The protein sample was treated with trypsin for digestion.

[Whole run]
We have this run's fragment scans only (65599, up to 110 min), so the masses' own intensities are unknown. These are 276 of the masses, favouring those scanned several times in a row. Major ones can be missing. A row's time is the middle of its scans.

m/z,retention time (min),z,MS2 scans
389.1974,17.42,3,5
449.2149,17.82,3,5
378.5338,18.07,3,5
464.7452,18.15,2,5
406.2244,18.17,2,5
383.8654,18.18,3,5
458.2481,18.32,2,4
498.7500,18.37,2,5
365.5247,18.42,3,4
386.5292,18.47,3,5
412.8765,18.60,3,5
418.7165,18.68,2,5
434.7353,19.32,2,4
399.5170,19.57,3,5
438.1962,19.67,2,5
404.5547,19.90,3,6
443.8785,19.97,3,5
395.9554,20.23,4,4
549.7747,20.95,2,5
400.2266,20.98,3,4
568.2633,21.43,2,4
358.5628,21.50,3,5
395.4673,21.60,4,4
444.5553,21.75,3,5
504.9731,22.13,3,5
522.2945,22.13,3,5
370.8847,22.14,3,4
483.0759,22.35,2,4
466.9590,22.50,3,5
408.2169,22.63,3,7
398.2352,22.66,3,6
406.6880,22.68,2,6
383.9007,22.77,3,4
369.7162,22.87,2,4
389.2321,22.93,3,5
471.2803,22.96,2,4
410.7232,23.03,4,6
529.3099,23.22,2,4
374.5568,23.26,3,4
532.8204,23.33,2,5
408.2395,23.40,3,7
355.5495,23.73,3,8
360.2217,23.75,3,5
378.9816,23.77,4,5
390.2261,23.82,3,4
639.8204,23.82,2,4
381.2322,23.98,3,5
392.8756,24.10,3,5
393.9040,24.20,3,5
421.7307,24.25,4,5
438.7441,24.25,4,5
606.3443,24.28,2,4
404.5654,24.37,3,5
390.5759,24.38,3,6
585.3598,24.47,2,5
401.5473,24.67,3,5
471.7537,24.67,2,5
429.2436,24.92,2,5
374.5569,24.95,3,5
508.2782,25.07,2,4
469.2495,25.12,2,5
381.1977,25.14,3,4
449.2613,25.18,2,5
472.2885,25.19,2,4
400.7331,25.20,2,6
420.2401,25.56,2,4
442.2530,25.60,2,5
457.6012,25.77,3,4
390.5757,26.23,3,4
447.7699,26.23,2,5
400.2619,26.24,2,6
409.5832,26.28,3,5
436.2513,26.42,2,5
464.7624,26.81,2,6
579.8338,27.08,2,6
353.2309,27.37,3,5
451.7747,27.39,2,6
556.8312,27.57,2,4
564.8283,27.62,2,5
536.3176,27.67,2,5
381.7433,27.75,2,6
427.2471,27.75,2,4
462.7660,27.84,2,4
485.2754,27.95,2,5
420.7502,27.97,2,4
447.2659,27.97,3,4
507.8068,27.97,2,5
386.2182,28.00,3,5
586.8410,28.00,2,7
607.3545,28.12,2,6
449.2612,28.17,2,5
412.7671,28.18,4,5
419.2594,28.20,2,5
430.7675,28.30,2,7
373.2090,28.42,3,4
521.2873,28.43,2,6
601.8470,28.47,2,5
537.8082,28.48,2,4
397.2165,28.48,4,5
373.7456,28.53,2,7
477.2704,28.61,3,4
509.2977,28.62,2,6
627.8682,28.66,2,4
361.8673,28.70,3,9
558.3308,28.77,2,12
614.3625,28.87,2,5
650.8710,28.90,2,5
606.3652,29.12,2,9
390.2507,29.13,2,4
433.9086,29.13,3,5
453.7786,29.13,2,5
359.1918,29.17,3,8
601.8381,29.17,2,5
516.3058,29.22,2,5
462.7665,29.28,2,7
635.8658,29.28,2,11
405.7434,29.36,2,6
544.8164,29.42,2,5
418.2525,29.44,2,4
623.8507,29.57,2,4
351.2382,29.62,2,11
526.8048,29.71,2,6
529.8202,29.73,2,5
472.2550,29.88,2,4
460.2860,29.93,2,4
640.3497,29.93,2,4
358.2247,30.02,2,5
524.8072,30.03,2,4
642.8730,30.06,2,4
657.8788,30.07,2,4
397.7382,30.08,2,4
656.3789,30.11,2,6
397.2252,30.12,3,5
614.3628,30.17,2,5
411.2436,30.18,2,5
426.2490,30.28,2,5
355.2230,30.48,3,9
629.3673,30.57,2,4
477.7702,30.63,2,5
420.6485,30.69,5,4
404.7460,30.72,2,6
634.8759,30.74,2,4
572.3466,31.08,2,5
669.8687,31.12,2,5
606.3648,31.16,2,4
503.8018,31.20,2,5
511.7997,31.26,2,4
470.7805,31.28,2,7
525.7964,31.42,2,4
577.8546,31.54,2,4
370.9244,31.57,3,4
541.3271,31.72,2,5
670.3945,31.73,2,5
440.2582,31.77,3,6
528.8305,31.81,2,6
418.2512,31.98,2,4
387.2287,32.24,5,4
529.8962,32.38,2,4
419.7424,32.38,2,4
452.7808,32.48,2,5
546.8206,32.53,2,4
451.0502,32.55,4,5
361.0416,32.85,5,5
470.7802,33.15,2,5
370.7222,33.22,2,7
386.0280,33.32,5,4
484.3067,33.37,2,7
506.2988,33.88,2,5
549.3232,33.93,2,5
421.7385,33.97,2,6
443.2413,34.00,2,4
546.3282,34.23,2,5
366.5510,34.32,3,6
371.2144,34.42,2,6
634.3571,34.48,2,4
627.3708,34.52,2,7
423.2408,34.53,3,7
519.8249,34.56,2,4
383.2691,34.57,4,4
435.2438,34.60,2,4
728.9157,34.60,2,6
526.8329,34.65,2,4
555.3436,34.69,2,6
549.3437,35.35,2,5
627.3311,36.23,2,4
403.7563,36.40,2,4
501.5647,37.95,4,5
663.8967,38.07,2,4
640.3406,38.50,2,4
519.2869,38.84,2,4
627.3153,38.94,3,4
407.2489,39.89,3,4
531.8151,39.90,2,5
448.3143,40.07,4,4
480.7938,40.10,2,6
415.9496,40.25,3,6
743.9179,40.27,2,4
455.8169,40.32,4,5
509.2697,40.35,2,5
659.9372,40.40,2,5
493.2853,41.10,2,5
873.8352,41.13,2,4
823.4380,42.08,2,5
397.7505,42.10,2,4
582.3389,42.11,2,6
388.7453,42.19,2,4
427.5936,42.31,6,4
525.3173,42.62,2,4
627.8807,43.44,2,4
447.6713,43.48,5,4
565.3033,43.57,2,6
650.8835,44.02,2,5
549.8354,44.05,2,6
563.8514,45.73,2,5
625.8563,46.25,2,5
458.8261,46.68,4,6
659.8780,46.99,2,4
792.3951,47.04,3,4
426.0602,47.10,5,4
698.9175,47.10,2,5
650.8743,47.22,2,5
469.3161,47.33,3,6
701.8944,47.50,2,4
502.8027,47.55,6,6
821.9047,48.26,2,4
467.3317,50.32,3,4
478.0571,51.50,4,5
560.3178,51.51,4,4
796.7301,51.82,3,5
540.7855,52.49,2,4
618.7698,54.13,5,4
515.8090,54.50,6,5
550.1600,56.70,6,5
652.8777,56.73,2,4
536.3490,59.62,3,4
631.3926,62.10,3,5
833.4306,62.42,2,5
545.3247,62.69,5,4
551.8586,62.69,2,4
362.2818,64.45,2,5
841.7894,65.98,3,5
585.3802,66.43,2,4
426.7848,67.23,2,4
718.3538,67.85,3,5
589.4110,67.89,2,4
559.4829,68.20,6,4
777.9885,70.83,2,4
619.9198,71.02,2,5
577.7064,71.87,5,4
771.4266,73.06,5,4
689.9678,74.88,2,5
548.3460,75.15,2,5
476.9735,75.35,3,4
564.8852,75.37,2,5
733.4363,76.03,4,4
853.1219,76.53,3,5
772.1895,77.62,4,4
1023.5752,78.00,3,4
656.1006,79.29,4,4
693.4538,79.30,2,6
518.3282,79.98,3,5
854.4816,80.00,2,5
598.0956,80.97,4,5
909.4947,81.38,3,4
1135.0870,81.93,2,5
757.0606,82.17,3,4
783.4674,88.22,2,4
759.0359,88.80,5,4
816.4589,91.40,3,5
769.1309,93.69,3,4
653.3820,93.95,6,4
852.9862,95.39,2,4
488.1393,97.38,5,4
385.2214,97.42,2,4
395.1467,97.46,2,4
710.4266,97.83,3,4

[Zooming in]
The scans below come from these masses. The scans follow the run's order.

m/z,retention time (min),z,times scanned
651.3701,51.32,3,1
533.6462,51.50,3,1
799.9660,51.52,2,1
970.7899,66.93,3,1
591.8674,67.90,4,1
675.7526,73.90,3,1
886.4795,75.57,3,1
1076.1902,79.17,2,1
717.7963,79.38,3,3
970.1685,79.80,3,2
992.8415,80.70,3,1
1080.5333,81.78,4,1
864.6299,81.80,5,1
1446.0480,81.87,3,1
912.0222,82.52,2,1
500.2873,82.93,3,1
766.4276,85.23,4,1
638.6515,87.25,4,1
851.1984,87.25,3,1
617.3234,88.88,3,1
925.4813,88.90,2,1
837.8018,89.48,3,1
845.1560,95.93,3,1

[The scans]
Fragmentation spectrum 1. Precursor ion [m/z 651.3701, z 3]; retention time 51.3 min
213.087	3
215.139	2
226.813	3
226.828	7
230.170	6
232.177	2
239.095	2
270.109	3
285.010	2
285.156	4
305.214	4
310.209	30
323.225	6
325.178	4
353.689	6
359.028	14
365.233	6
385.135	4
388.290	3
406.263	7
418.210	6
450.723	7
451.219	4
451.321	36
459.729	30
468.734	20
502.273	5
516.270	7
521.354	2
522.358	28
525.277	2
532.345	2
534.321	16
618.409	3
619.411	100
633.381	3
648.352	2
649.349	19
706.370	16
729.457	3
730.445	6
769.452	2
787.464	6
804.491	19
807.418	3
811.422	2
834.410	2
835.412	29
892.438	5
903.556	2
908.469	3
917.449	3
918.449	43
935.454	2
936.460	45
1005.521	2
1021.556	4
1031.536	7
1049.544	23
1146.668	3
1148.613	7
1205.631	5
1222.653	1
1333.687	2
First choice: (tmtpro)-TQDGETLVGQPAK(tmtpro)
Match confidence: 99%
Peak identities:
451.321 → y1+
522.358 → y2+
619.411 → y3+
310.209 → y3++
804.491 → y5+
903.556 → y6+
406.263 → b1+
534.321 → b2+
649.349 → b3+
706.370 → b4+
835.412 → b5+
936.460 → b6+
1049.544 → b7+
1148.613 → b8+
1205.631 → b9+
1333.687 → b10+
729.457 → y4-H2O+
730.445 → y4-NH3+
787.464 → y5-NH3+
918.449 → b6-H2O+
1031.536 → b7-H2O+
807.418 → a5+
908.469 → a6+
1021.556 → a7+
215.139 → int. TL
285.156 → int. VGQ
305.214 → intact tag

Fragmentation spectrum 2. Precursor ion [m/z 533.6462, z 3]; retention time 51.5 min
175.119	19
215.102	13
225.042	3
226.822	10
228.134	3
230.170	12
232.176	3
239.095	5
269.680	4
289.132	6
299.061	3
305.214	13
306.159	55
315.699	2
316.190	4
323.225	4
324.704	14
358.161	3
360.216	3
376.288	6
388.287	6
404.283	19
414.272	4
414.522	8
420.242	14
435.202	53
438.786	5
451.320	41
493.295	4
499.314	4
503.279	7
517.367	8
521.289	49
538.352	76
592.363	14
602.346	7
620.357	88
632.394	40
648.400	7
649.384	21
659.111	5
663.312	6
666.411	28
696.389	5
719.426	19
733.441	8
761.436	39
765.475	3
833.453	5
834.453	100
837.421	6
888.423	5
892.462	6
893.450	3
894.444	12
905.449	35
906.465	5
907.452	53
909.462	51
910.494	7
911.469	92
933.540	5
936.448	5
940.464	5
First choice: (tmtpro)-DTVVDVQSK(tmtpro)
Match confidence: 99%
Peak identities:
451.320 → y1+
538.352 → y2+
269.680 → y2++
666.411 → y3+
765.475 → y4+
360.216 → y7+++
420.242 → b1+
521.289 → b2+
620.357 → b3+
719.426 → b4+
834.453 → b5+
648.400 → y3-H2O+
649.384 → y3-NH3+
324.704 → y3-H2O++
503.279 → b2-H2O+
602.346 → b3-H2O+
493.295 → a2+
592.363 → a3+
215.102 → int. VD
228.134 → int. VQ
305.214 → intact tag

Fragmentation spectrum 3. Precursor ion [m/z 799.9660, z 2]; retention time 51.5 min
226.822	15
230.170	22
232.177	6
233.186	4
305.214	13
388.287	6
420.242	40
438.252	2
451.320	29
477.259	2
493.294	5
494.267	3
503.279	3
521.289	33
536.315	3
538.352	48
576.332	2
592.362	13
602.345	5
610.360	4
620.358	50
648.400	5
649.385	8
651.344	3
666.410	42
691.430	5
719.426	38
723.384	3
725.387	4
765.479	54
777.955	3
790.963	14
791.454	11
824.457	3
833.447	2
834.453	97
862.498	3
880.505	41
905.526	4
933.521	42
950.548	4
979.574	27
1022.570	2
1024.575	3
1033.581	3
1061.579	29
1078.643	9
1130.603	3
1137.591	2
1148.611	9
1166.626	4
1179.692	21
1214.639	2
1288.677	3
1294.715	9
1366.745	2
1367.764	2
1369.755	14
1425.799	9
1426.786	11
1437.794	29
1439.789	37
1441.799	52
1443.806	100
Same neutral mass as scan 2, at another charge and at about the same time. The peaks in common include that scan's b2+, b3+, b4+, b5+, y1+, y2+, y3+ and y4+.
First choice: (tmtpro)-DTVVDVQSK(tmtpro)
Match confidence: 99%
Peak identities:
451.320 → y1+
538.352 → y2+
666.410 → y3+
765.479 → y4+
880.505 → y5+
979.574 → y6+
1078.643 → y7+
1179.692 → y8+
420.242 → b1+
521.289 → b2+
620.358 → b3+
719.426 → b4+
834.453 → b5+
933.521 → b6+
1061.579 → b7+
1148.611 → b8+
648.400 → y3-H2O+
649.385 → y3-NH3+
862.498 → y5-H2O+
503.279 → b2-H2O+
602.345 → b3-H2O+
1130.603 → b8-H2O+
493.294 → a2+
592.362 → a3+
691.430 → a4+
905.526 → a6+
1033.581 → a7+
790.963 → precursor-H2O++
791.454 → precursor-NH3++
305.214 → intact tag

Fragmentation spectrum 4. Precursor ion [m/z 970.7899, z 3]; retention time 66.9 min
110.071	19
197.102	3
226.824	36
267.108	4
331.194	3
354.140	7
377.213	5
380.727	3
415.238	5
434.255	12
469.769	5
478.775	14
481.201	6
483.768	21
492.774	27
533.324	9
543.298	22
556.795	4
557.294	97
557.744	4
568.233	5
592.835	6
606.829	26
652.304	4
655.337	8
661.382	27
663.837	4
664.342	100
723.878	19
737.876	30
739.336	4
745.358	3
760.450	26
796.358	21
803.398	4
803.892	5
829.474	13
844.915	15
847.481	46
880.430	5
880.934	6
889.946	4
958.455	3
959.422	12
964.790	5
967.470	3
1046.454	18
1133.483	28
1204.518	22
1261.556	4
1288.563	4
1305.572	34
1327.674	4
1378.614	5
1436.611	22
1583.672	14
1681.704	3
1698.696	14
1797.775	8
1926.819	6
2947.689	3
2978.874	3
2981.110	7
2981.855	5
First choice: (tmtpro)-EVQVSHEVDFMTASSYGSGMSTTR
Match confidence: 99%
Peak identities:
377.213 → y3+
652.304 → y6+
739.336 → y7+
796.358 → y8+
959.422 → y9+
1046.454 → y10+
1133.483 → y11+
1204.518 → y12+
1305.572 → y13+
1436.611 → y14+
1583.672 → y15+
1698.696 → y16+
1797.775 → y17+
1926.819 → y18+
434.255 → b1+
533.324 → b2+
661.382 → b3+
760.450 → b4+
847.481 → b5+
492.774 → b6++
557.294 → b7++
606.829 → b8++
1327.674 → b9+
664.342 → b9++
737.876 → b10++
803.398 → b11++
829.474 → b5-H2O+
483.768 → b6-H2O++
655.337 → b9-H2O++
844.915 → b12-H2O++
880.430 → b13-H2O++
967.470 → b15-H2O++
964.790 → precursor-H2O+++
267.108 → int. HE
354.140 → int. SHE
481.201 → int. HEVD
110.071 → H immonium
880.934 → b13-H2O++ 13C

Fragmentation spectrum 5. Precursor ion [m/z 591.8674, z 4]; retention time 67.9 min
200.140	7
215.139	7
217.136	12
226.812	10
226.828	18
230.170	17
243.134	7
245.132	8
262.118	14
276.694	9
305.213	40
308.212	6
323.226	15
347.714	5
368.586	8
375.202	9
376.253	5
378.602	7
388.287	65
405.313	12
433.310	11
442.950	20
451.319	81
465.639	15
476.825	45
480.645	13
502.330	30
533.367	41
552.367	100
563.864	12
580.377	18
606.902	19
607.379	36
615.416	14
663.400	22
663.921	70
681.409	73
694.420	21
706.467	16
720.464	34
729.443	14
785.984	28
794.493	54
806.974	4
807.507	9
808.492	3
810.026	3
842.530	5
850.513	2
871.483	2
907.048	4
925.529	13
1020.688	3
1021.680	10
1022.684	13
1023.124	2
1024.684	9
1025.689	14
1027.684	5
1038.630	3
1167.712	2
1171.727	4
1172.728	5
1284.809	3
First choice: ISK(tmtpro)K(tmtpro)FNLMLETK(tmtpro)
Match confidence: 99%
Peak identities:
451.319 → y1+
552.367 → y2+
681.409 → y3+
794.493 → y4+
925.529 → y5+
533.367 → b4++
606.902 → b5++
663.921 → b6++
442.950 → b6+++
720.464 → b7++
480.645 → b7+++
785.984 → b8++
842.530 → b9++
907.048 → b10++
433.310 → y1-H2O+
663.400 → y3-H2O+
615.416 → b3-H2O+
308.212 → b3-H2O++
215.139 → int. LE-CO
217.136 → int. LM-CO
243.134 → int. LE
245.132 → int. LM
262.118 → int. FN
375.202 → int. FNL
580.377 → int. K(tmtpro)F
694.420 → int. K(tmtpro)FN
807.507 → int. K(tmtpro)FNL
305.213 → intact tag

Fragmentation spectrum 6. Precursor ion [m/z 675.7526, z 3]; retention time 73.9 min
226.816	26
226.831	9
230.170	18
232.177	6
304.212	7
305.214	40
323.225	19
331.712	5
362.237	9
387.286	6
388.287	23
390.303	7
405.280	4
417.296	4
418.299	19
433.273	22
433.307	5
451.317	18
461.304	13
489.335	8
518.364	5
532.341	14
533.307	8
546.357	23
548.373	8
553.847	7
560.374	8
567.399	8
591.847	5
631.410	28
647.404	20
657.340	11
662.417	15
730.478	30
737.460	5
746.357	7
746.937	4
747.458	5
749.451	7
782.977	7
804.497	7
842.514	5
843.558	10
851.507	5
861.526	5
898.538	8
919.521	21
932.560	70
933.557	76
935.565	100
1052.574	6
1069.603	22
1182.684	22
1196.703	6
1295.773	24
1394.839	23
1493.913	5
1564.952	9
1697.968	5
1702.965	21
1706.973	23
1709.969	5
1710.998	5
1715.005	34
First choice: (tmtpro)-GVAVVIINSNFK(tmtpro)R
Match confidence: 99%
Peak identities:
304.212 → y2++
1069.603 → y6+
1182.684 → y7+
591.847 → y7++
1295.773 → y8+
1394.839 → y9+
1493.913 → y10+
747.458 → y10++
1564.952 → y11+
782.977 → y11++
362.237 → b1+
461.304 → b2+
532.341 → b3+
631.410 → b4+
730.478 → b5+
843.558 → b6+
737.460 → y3-NH3+
851.507 → y4-NH3+
1052.574 → y6-NH3+
433.307 → a2+
305.214 → intact tag

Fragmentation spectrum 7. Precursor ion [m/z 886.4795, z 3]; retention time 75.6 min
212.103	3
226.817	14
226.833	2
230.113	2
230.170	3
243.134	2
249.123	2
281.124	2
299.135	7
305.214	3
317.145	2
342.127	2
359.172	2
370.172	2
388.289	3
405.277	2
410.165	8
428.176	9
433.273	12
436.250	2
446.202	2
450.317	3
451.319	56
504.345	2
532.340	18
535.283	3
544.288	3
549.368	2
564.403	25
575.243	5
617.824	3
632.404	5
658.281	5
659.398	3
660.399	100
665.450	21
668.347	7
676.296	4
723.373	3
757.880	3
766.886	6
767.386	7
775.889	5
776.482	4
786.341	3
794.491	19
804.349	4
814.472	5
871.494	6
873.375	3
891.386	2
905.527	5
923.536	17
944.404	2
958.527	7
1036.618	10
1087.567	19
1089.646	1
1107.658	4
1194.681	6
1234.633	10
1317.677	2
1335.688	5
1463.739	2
First choice: (tmtpro)-QVQPGGSEFTQSALEETLK(tmtpro)
Match confidence: 99%
Peak identities:
451.319 → y1+
564.403 → y2+
665.450 → y3+
794.491 → y4+
923.536 → y5+
1036.618 → y6+
1107.658 → y7+
1194.681 → y8+
433.273 → b1+
532.340 → b2+
660.399 → b3+
814.472 → b5+
871.494 → b6+
958.527 → b7+
1087.567 → b8+
1234.633 → b9+
1335.688 → b10+
1463.739 → b11+
776.482 → y4-H2O+
905.527 → y5-H2O+
1089.646 → y7-H2O+
1317.677 → b10-H2O+
405.277 → a1+
504.345 → a2+
632.404 → a3+
212.103 → int. PGG
230.113 → int. TQ
243.134 → int. LE
249.123 → int. FT
299.135 → int. PGGS
317.145 → int. TQS
428.176 → int. PGGSE
575.243 → int. PGGSEF
305.214 → intact tag

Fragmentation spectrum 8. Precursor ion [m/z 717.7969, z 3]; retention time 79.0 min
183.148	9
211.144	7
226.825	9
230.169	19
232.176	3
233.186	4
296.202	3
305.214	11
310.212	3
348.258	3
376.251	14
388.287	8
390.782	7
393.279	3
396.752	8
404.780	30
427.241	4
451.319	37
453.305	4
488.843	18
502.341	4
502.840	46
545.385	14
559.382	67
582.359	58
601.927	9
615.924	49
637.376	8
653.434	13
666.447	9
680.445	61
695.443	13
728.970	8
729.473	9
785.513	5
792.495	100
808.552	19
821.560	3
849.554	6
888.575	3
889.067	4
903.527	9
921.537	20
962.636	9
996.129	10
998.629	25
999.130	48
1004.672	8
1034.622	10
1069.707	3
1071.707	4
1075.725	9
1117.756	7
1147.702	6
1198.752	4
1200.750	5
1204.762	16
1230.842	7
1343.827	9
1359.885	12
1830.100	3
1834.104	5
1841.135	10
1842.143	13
First choice: (tmtpro)-AK(tmtpro)PVLLEPIMK(tmtpro)
Match confidence: 99%
Peak identities:
451.319 → y1+
582.359 → y2+
695.443 → y3+
792.495 → y4+
396.752 → y4++
921.537 → y5+
1034.622 → y6+
1147.702 → y7+
1343.827 → y9+
888.575 → y10++
376.251 → b1+
808.552 → b2+
404.780 → b2++
453.305 → b3++
1004.672 → b4+
502.840 → b4++
1117.756 → b5+
559.382 → b5++
1230.842 → b6+
615.924 → b6++
1359.885 → b7+
680.445 → b7++
728.970 → b8++
785.513 → b9++
903.527 → y5-H2O+
348.258 → a1+
183.148 → int. PI-CO
211.144 → int. PI
310.212 → int. PVL
305.214 → intact tag
729.473 → b8++ 13C

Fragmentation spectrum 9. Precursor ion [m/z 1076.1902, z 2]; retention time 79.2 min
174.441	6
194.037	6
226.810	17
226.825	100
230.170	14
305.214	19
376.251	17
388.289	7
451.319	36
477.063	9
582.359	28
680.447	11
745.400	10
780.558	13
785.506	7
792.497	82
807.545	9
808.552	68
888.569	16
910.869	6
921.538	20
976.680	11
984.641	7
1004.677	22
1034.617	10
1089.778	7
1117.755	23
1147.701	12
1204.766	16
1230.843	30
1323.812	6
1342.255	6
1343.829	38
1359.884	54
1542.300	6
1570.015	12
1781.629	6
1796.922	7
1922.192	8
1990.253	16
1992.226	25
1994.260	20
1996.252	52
Same neutral mass as scan 8, at another charge and at about the same time. Recurring here: that scan's y1+, y2+, y4+, y5+, y6+, y7+, y9+ and y10++.
First choice: (tmtpro)-AK(tmtpro)PVLLEPIMK(tmtpro)
Match confidence: 99%
Peak identities:
451.319 → y1+
582.359 → y2+
792.497 → y4+
921.538 → y5+
1034.617 → y6+
1147.701 → y7+
1343.829 → y9+
888.569 → y10++
376.251 → b1+
808.552 → b2+
1004.677 → b4+
1117.755 → b5+
1230.843 → b6+
1359.884 → b7+
680.447 → b7++
1570.015 → b9+
780.558 → a2+
976.680 → a4+
305.214 → intact tag

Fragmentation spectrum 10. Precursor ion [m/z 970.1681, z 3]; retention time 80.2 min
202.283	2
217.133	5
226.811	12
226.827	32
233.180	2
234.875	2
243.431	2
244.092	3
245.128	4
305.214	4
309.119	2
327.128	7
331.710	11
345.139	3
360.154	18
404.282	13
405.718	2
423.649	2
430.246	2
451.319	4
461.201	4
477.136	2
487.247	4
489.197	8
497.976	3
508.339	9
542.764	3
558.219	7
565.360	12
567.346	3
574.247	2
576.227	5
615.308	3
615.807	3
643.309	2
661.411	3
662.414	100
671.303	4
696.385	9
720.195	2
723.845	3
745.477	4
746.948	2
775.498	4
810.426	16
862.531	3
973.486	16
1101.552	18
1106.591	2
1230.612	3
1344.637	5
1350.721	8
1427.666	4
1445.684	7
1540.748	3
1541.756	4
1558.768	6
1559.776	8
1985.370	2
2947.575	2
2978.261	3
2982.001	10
First choice: (tmtpro)-VYENYQQDTLPFDESLPGGK(tmtpro)
Match confidence: 99%
Peak identities:
451.319 → y1+
508.339 → y2+
565.360 → y3+
662.414 → y4+
331.710 → y4++
775.498 → y5+
862.531 → y6+
1106.591 → y8+
1350.721 → y10+
404.282 → b1+
567.346 → b2+
696.385 → b3+
810.426 → b4+
973.486 → b5+
1101.552 → b6+
1344.637 → b8+
1445.684 → b9+
1558.768 → b10+
1427.666 → b9-H2O+
1540.748 → b10-H2O+
1541.756 → b10-NH3+
217.133 → int. PF-CO
244.092 → int. EN
245.128 → int. PF
327.128 → int. QDT-H2O
345.139 → int. QDT
360.154 → int. PFD
489.197 → int. PFDE
576.227 → int. PFDES
305.214 → intact tag
1559.776 → b10+ 13C

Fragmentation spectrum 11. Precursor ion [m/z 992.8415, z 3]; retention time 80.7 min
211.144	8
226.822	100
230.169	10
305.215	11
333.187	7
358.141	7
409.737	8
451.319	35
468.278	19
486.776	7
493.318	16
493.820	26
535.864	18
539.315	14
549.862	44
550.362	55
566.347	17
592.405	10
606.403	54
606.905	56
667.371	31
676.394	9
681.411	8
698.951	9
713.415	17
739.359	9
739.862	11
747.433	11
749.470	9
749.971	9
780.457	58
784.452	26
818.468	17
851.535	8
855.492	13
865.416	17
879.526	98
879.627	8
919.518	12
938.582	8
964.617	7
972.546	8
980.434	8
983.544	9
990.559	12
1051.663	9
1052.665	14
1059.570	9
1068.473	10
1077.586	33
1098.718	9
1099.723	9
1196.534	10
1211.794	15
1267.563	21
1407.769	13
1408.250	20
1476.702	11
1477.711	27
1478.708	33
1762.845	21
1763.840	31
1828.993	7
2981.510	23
First choice: (tmtpro)-TQAAAATASPMETEESLQAAFDK(tmtpro)
Match confidence: 99%
Peak identities:
451.319 → y1+
566.347 → y2+
713.415 → y3+
784.452 → y4+
855.492 → y5+
983.544 → y6+
676.394 → b4+
747.433 → b5+
818.468 → b6+
919.518 → b7+
990.559 → b8+
1077.586 → b9+
972.546 → b8-H2O+
1059.570 → b9-H2O+
305.215 → intact tag
Further peaks fit a co-eluting peptide: (tmtpro)-K(tmtpro)FTLLPSTPLAQSDFQQESAR (3+, m/z 991.55): y3+ 333.187, y7+ 865.416, b4+ 1098.718, b5+ 1211.794, y13+ 1476.702

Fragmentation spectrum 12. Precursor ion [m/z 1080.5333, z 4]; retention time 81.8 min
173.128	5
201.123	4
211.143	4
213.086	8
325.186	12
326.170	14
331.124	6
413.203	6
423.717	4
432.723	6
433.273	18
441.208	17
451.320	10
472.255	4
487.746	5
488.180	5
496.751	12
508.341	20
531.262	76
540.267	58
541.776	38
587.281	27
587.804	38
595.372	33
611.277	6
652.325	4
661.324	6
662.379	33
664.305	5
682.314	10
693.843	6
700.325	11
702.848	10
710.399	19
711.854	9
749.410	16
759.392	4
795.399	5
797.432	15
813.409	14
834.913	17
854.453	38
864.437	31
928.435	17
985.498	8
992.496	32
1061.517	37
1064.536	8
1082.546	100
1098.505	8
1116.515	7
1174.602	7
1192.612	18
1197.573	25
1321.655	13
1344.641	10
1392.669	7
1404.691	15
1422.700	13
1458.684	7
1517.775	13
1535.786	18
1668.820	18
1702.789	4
First choice: (tmtpro)-QTQSDQSIETLPTGGQSTAIDSTPLNFDPMGSDSGK(tmtpro)
Match confidence: 99%
Peak identities:
451.320 → y1+
508.341 → y2+
595.372 → y3+
710.399 → y4+
797.432 → y5+
854.453 → y6+
985.498 → y7+
1082.546 → y8+
541.776 → y8++
1197.573 → y9+
1344.641 → y10+
1458.684 → y11+
1668.820 → y13+
834.913 → y13++
1392.669 → y25++
433.273 → b1+
662.379 → b3+
749.410 → b4+
864.437 → b5+
992.496 → b6+
1192.612 → b8+
1321.655 → b9+
1422.700 → b10+
1535.786 → b11+
1064.536 → y8-H2O+
664.305 → y10-NH3++
1061.517 → b7-H2O+
1174.602 → b8-H2O+
1404.691 → b10-H2O+
1517.775 → b11-H2O+
173.128 → int. SI-CO
201.123 → int. SI
211.143 → int. LP
213.086 → int. DP
325.186 → int. PLN
331.124 → int. QSD
441.208 → int. PTGGQ
472.255 → int. PLNF
488.180 → int. PMGSD
587.281 → int. PLNFD

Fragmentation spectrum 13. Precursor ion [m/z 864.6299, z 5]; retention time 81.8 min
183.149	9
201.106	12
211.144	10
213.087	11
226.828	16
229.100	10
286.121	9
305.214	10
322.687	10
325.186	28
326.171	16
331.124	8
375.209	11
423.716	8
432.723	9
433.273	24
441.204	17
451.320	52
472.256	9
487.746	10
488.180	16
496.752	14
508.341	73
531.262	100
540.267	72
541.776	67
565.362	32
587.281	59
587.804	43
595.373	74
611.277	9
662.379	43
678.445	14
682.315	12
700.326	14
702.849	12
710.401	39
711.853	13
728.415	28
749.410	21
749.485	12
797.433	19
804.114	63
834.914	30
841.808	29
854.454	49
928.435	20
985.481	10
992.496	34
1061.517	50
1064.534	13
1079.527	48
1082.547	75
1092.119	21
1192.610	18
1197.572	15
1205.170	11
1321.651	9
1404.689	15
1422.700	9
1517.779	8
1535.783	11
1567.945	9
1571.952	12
The same neutral mass as scan 12, at another charge and at about the same time. Shared peaks include that scan's y3+, y4+, y5+, y6+, y8+, y8++, y9+ and y13++.
First choice: (tmtpro)-QTQSDQSIETLPTGGQSTAIDSTPLNFDPMGSDSGK(tmtpro)
Match confidence: 99%
Peak identities:
451.320 → y1+
508.341 → y2+
595.373 → y3+
710.401 → y4+
797.433 → y5+
854.454 → y6+
1082.547 → y8+
541.776 → y8++
1197.572 → y9+
834.914 → y13++
433.273 → b1+
662.379 → b3+
749.410 → b4+
992.496 → b6+
1079.527 → b7+
1192.610 → b8+
1321.651 → b9+
1422.700 → b10+
1535.783 → b11+
1064.534 → y8-H2O+
1061.517 → b7-H2O+
1404.689 → b10-H2O+
1517.779 → b11-H2O+
183.149 → int. LP-CO
201.106 → int. PM-CO
211.144 → int. LP
213.087 → int. DP
229.100 → int. PM
286.121 → int. PMG
325.186 → int. PLN
331.124 → int. QSD
472.256 → int. PLNF
488.180 → int. PMGSD
587.281 → int. PLNFD
305.214 → intact tag

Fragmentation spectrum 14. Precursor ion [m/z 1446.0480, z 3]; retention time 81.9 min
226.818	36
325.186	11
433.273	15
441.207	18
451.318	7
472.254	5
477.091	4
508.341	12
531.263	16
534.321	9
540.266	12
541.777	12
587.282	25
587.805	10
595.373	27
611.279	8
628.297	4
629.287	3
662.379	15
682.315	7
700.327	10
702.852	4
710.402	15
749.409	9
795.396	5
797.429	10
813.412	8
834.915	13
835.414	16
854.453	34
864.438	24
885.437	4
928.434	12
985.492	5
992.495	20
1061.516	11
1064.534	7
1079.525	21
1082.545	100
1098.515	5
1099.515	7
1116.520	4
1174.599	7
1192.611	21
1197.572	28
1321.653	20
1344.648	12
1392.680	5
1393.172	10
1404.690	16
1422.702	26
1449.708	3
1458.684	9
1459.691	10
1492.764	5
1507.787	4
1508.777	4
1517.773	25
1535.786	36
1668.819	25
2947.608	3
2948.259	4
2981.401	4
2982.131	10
First choice: (tmtpro)-QTQSDQSIETLP(ox)TGGQSTAIDSTPLNFDPMGSDSGK(tmtpro) picked at isotope +1
Match confidence: 90%
Peak identities:
451.318 → y1+
508.341 → y2+
595.373 → y3+
710.402 → y4+
797.429 → y5+
854.453 → y6+
985.492 → y7+
1082.545 → y8+
541.777 → y8++
1197.572 → y9+
1344.648 → y10+
1458.684 → y11+
1668.819 → y13+
834.915 → y13++
885.437 → y14++
433.273 → b1+
534.321 → b2+
662.379 → b3+
749.409 → b4+
864.438 → b5+
992.495 → b6+
1079.525 → b7+
1192.611 → b8+
1321.653 → b9+
1422.702 → b10+
1535.786 → b11+
1064.534 → y8-H2O+
1061.516 → b7-H2O+
1174.599 → b8-H2O+
1404.690 → b10-H2O+
1517.773 → b11-H2O+
1507.787 → a11+
325.186 → int. PLN
472.254 → int. PLNF
587.282 → int. PLNFD
835.414 → y13++ 13C
1459.691 → y11+ 13C

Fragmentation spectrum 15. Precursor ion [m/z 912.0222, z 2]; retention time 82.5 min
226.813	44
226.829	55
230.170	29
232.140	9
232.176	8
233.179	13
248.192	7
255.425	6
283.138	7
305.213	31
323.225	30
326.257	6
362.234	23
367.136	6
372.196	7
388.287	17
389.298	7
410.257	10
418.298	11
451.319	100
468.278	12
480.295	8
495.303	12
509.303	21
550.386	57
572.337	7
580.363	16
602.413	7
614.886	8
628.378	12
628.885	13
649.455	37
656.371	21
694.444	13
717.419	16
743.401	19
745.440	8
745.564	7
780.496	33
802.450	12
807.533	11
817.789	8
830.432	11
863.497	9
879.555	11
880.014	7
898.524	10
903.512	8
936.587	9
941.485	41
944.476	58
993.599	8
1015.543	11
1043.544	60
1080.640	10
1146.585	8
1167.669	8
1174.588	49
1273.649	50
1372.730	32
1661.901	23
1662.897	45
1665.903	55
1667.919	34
First choice: (tmtpro)-GFFSSNVMVVK(tmtpro)
Match confidence: 99%
Peak identities:
451.319 → y1+
550.386 → y2+
649.455 → y3+
780.496 → y4+
879.555 → y5+
993.599 → y6+
1080.640 → y7+
1167.669 → y8+
362.234 → b1+
509.303 → b2+
656.371 → b3+
743.401 → b4+
830.432 → b5+
944.476 → b6+
1043.544 → b7+
1174.588 → b8+
1273.649 → b9+
1372.730 → b10+
628.378 → a3+
1015.543 → a7+
1146.585 → a8+
903.512 → precursor-NH3++
305.213 → intact tag

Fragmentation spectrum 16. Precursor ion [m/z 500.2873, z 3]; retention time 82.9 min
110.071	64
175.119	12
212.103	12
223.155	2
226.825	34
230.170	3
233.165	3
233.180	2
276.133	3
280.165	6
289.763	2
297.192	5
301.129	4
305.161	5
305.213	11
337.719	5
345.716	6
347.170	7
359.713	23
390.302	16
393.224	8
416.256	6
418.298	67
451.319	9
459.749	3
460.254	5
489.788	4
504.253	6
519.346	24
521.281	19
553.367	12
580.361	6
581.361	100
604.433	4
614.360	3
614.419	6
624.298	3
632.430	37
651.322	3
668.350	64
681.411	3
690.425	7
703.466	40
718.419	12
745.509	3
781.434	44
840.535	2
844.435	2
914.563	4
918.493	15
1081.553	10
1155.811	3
First choice: (tmtpro)-IYHLFQAFR
Match confidence: 99%
Peak identities:
175.119 → y1+
393.224 → y3+
521.281 → y4+
668.350 → y5+
781.434 → y6+
918.493 → y7+
459.749 → y7++
1081.553 → y8+
418.298 → b1+
581.361 → b2+
718.419 → b3+
359.713 → b3++
416.256 → b4++
489.788 → b5++
305.161 → y2-NH3+
504.253 → y4-NH3+
651.322 → y5-NH3+
390.302 → a1+
553.367 → a2+
690.425 → a3+
276.133 → int. FQ
301.129 → int. YH
347.170 → int. FQA
460.254 → int. LFQA
110.071 → H immonium
305.213 → intact tag

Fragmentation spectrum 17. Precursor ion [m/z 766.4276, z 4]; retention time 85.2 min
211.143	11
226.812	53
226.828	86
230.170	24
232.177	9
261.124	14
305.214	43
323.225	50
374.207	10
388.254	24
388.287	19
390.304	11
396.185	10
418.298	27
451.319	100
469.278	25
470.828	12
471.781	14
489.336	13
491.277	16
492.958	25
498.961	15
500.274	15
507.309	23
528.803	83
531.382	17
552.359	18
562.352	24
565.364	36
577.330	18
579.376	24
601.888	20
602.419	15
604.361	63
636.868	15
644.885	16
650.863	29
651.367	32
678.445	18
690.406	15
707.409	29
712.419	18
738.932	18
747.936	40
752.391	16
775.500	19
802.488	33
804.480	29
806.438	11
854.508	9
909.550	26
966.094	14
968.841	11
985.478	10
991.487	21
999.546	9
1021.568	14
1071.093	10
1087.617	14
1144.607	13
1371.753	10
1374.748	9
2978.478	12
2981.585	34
First choice: (tmtpro)-NVRPISHTLTALFTADMDPLNK(tmtpro)
Match confidence: 90%
Peak identities:
451.319 → y1+
565.364 → y2+
678.445 → y3+
775.500 → y4+
388.254 → y4++
1021.568 → y6+
712.419 → b10++
747.936 → b11++
498.961 → b11+++
804.480 → b12++
1144.607 → b18++
738.932 → b11-H2O++
305.214 → intact tag

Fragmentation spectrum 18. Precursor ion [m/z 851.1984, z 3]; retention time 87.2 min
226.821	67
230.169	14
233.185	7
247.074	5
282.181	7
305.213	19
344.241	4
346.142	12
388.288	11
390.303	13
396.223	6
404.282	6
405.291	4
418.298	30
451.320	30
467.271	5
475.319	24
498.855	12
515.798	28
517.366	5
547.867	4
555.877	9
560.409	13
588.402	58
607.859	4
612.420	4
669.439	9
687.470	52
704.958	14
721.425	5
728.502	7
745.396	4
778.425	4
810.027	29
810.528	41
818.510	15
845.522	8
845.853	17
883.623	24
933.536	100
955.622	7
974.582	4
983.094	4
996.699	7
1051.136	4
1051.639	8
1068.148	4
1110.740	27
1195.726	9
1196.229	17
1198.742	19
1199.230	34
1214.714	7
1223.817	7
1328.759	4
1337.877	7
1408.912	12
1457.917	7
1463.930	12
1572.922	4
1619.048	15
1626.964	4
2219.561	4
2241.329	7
First choice: (tmtpro)-LGIVMDPIANINIK(tmtpro)K(tmtpro)
Match confidence: 99%
Peak identities:
451.320 → y1+
883.623 → y2+
996.699 → y3+
498.855 → y3++
1110.740 → y4+
555.877 → y4++
612.420 → y5++
1337.877 → y6+
669.439 → y6++
1408.912 → y7+
704.958 → y7++
1619.048 → y9+
810.027 → y9++
418.298 → b1+
475.319 → b2+
588.402 → b3+
687.470 → b4+
818.510 → b5+
933.536 → b6+
1214.714 → b9+
1328.759 → b10+
1051.136 → b14++
390.303 → a1+
560.409 → a3+
845.522 → precursor-NH3+++
247.074 → int. MD
282.181 → int. PIA
346.142 → int. VMD
396.223 → int. PIAN
305.213 → intact tag
810.528 → y9++ 13C
845.853 → precursor-NH3+++ 13C
1051.639 → b14++ 13C

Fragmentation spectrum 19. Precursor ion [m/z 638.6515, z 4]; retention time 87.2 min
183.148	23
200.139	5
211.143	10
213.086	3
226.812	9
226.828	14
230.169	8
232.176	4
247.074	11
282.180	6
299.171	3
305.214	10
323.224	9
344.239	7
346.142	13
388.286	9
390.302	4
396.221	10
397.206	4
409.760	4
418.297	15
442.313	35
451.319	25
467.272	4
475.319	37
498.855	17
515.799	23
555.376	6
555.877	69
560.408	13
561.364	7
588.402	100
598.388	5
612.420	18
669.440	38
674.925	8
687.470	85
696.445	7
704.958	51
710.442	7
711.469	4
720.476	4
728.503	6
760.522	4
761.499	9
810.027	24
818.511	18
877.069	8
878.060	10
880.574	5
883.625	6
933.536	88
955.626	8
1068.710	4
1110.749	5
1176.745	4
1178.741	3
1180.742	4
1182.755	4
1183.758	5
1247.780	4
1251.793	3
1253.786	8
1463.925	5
Same neutral mass as scan 18, at another charge and at about the same time. Recurring here: scan 18's y2+, y3++, y4+, y4++, y5++, y6++, y7++ and y9++.
First choice: (tmtpro)-LGIVMDPIANINIK(tmtpro)K(tmtpro)
Match confidence: 99%
Peak identities:
451.319 → y1+
883.625 → y2+
442.313 → y2++
498.855 → y3++
1110.749 → y4+
555.877 → y4++
612.420 → y5++
669.440 → y6++
704.958 → y7++
761.499 → y8++
810.027 → y9++
418.297 → b1+
475.319 → b2+
588.402 → b3+
687.470 → b4+
818.511 → b5+
933.536 → b6+
696.445 → y7-NH3++
390.302 → a1+
560.408 → a3+
183.148 → int. PI-CO
211.143 → int. PI
213.086 → int. DP
247.074 → int. MD
282.180 → int. PIA
299.171 → int. IAN
346.142 → int. VMD
396.221 → int. PIAN
397.206 → int. DPIA
305.214 → intact tag

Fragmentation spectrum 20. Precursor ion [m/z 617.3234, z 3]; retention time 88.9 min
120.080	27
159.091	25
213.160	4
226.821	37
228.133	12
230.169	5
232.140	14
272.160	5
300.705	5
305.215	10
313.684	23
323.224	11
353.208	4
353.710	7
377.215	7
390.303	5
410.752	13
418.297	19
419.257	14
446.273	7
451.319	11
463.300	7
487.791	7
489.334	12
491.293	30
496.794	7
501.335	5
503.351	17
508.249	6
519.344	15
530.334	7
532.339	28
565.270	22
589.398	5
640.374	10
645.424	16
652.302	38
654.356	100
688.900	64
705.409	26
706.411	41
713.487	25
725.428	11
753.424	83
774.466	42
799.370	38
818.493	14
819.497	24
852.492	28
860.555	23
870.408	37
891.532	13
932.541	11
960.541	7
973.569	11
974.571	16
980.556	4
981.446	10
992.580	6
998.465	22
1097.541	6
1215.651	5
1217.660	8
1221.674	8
First choice: (tmtpro)-WYVVQAFSGFEGR
Match confidence: 99%
Peak identities:
232.140 → y2+
508.249 → y4+
565.270 → y5+
652.302 → y6+
799.370 → y7+
870.408 → y8+
998.465 → y9+
1097.541 → y10+
491.293 → b1+
654.356 → b2+
753.424 → b3+
852.492 → b4+
980.556 → b5+
981.446 → y9-NH3+
463.300 → a1+
725.428 → a3+
228.133 → int. VQ
120.080 → F immonium
159.091 → W immonium
305.215 → intact tag

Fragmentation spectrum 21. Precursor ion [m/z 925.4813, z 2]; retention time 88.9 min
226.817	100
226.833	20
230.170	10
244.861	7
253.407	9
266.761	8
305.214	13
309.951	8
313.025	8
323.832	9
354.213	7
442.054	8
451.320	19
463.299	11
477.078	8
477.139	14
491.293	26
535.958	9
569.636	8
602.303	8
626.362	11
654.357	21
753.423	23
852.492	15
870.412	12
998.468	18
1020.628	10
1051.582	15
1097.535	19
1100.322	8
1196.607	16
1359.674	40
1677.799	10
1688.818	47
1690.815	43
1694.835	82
The same neutral mass as scan 20, at another charge and at about the same time. The peaks in common include scan 20's b1+, b2+, b3+, b4+, y8+, y9+ and y10+.
First choice: (tmtpro)-WYVVQAFSGFEGR
Match confidence: 99%
Peak identities:
870.412 → y8+
998.468 → y9+
1097.535 → y10+
1196.607 → y11+
1359.674 → y12+
491.293 → b1+
654.357 → b2+
753.423 → b3+
852.492 → b4+
1051.582 → b6+
463.299 → a1+
626.362 → a2+
305.214 → intact tag

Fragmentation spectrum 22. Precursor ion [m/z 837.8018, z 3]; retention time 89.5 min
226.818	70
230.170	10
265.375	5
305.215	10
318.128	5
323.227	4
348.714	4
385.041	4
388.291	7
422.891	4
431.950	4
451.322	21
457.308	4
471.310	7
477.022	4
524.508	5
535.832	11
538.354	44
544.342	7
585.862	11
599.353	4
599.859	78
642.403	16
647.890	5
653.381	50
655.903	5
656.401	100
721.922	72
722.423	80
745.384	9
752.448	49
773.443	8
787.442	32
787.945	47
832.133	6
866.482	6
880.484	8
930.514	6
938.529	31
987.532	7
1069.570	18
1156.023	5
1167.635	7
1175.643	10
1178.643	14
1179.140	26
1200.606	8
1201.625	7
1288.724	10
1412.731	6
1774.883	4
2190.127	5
First choice: (tmtpro)-K(tmtpro)GFEQLMMWVDSK(tmtpro)
Match confidence: 99%
Peak identities:
451.322 → y1+
538.354 → y2+
653.381 → y3+
752.448 → y4+
938.529 → y5+
1069.570 → y6+
1200.606 → y7+
1774.883 → y12+
471.310 → b3++
535.832 → b4++
599.859 → b5++
656.401 → b6++
721.922 → b7++
787.442 → b8++
880.484 → b9++
987.532 → b11++
647.890 → b6-NH3++
832.133 → precursor-NH3+++
318.128 → int. MW
305.215 → intact tag
722.423 → b7++ 13C
787.945 → b8++ 13C

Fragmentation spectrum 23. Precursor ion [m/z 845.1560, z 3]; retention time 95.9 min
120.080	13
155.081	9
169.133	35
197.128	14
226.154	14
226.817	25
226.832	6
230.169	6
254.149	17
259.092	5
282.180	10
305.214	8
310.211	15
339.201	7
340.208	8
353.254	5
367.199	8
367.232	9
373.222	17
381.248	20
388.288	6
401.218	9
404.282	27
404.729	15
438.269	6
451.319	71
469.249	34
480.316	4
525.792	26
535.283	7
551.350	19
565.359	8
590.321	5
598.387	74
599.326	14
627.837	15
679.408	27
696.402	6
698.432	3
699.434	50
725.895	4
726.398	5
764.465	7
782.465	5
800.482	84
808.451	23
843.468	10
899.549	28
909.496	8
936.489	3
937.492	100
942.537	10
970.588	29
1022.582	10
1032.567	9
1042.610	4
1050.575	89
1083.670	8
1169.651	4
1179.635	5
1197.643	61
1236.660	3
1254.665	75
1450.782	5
First choice: (tmtpro)-VFQEEIFGPVLAVTTFK(tmtpro)
Match confidence: 99%
Peak identities:
451.319 → y1+
598.387 → y2+
699.434 → y3+
800.482 → y4+
899.549 → y5+
970.588 → y6+
1083.670 → y7+
404.282 → b1+
551.350 → b2+
679.408 → b3+
808.451 → b4+
937.492 → b5+
1050.575 → b6+
1197.643 → b7+
1254.665 → b8+
1450.782 → b10+
782.465 → y4-H2O+
1032.567 → b6-H2O+
1179.635 → b7-H2O+
1236.660 → b8-H2O+
909.496 → a5+
1022.582 → a6+
1169.651 → a7+
155.081 → int. GP
169.133 → int. PV-CO
197.128 → int. PV
254.149 → int. GPV
259.092 → int. EE
310.211 → int. PVL
367.232 → int. GPVL
381.248 → int. PVLA
401.218 → int. FGPV
480.316 → int. PVLAV
120.080 → F immonium
305.214 → intact tag

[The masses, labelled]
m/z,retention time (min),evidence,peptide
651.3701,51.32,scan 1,(tmtpro)-TQDGETLVGQPAK(tmtpro)
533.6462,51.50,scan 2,(tmtpro)-DTVVDVQSK(tmtpro)
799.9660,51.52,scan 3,(tmtpro)-DTVVDVQSK(tmtpro)
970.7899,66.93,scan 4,(tmtpro)-EVQVSHEVDFMTASSYGSGMSTTR
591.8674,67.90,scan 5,ISK(tmtpro)K(tmtpro)FNLMLETK(tmtpro)
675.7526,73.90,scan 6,(tmtpro)-GVAVVIINSNFK(tmtpro)R
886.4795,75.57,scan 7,(tmtpro)-QVQPGGSEFTQSALEETLK(tmtpro)
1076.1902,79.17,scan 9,(tmtpro)-AK(tmtpro)PVLLEPIMK(tmtpro)
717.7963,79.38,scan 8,(tmtpro)-AK(tmtpro)PVLLEPIMK(tmtpro)
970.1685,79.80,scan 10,(tmtpro)-VYENYQQDTLPFDESLPGGK(tmtpro)
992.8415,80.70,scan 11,(tmtpro)-TQAAAATASPMETEESLQAAFDK(tmtpro)
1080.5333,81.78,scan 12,(tmtpro)-QTQSDQSIETLPTGGQSTAIDSTPLNFDPMGSDSGK(tmtpro)
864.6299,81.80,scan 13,(tmtpro)-QTQSDQSIETLPTGGQSTAIDSTPLNFDPMGSDSGK(tmtpro)
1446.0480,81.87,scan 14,(tmtpro)-QTQSDQSIETLP(ox)TGGQSTAIDSTPLNFDPMGSDSGK(tmtpro) picked at isotope +1
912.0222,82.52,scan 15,(tmtpro)-GFFSSNVMVVK(tmtpro)
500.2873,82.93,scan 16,(tmtpro)-IYHLFQAFR
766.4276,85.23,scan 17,(tmtpro)-NVRPISHTLTALFTADMDPLNK(tmtpro)
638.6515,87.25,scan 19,(tmtpro)-LGIVMDPIANINIK(tmtpro)K(tmtpro)
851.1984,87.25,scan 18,(tmtpro)-LGIVMDPIANINIK(tmtpro)K(tmtpro)
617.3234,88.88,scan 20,(tmtpro)-WYVVQAFSGFEGR
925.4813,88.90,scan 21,(tmtpro)-WYVVQAFSGFEGR
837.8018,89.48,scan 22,(tmtpro)-K(tmtpro)GFEQLMMWVDSK(tmtpro)
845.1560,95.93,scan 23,(tmtpro)-VFQEEIFGPVLAVTTFK(tmtpro)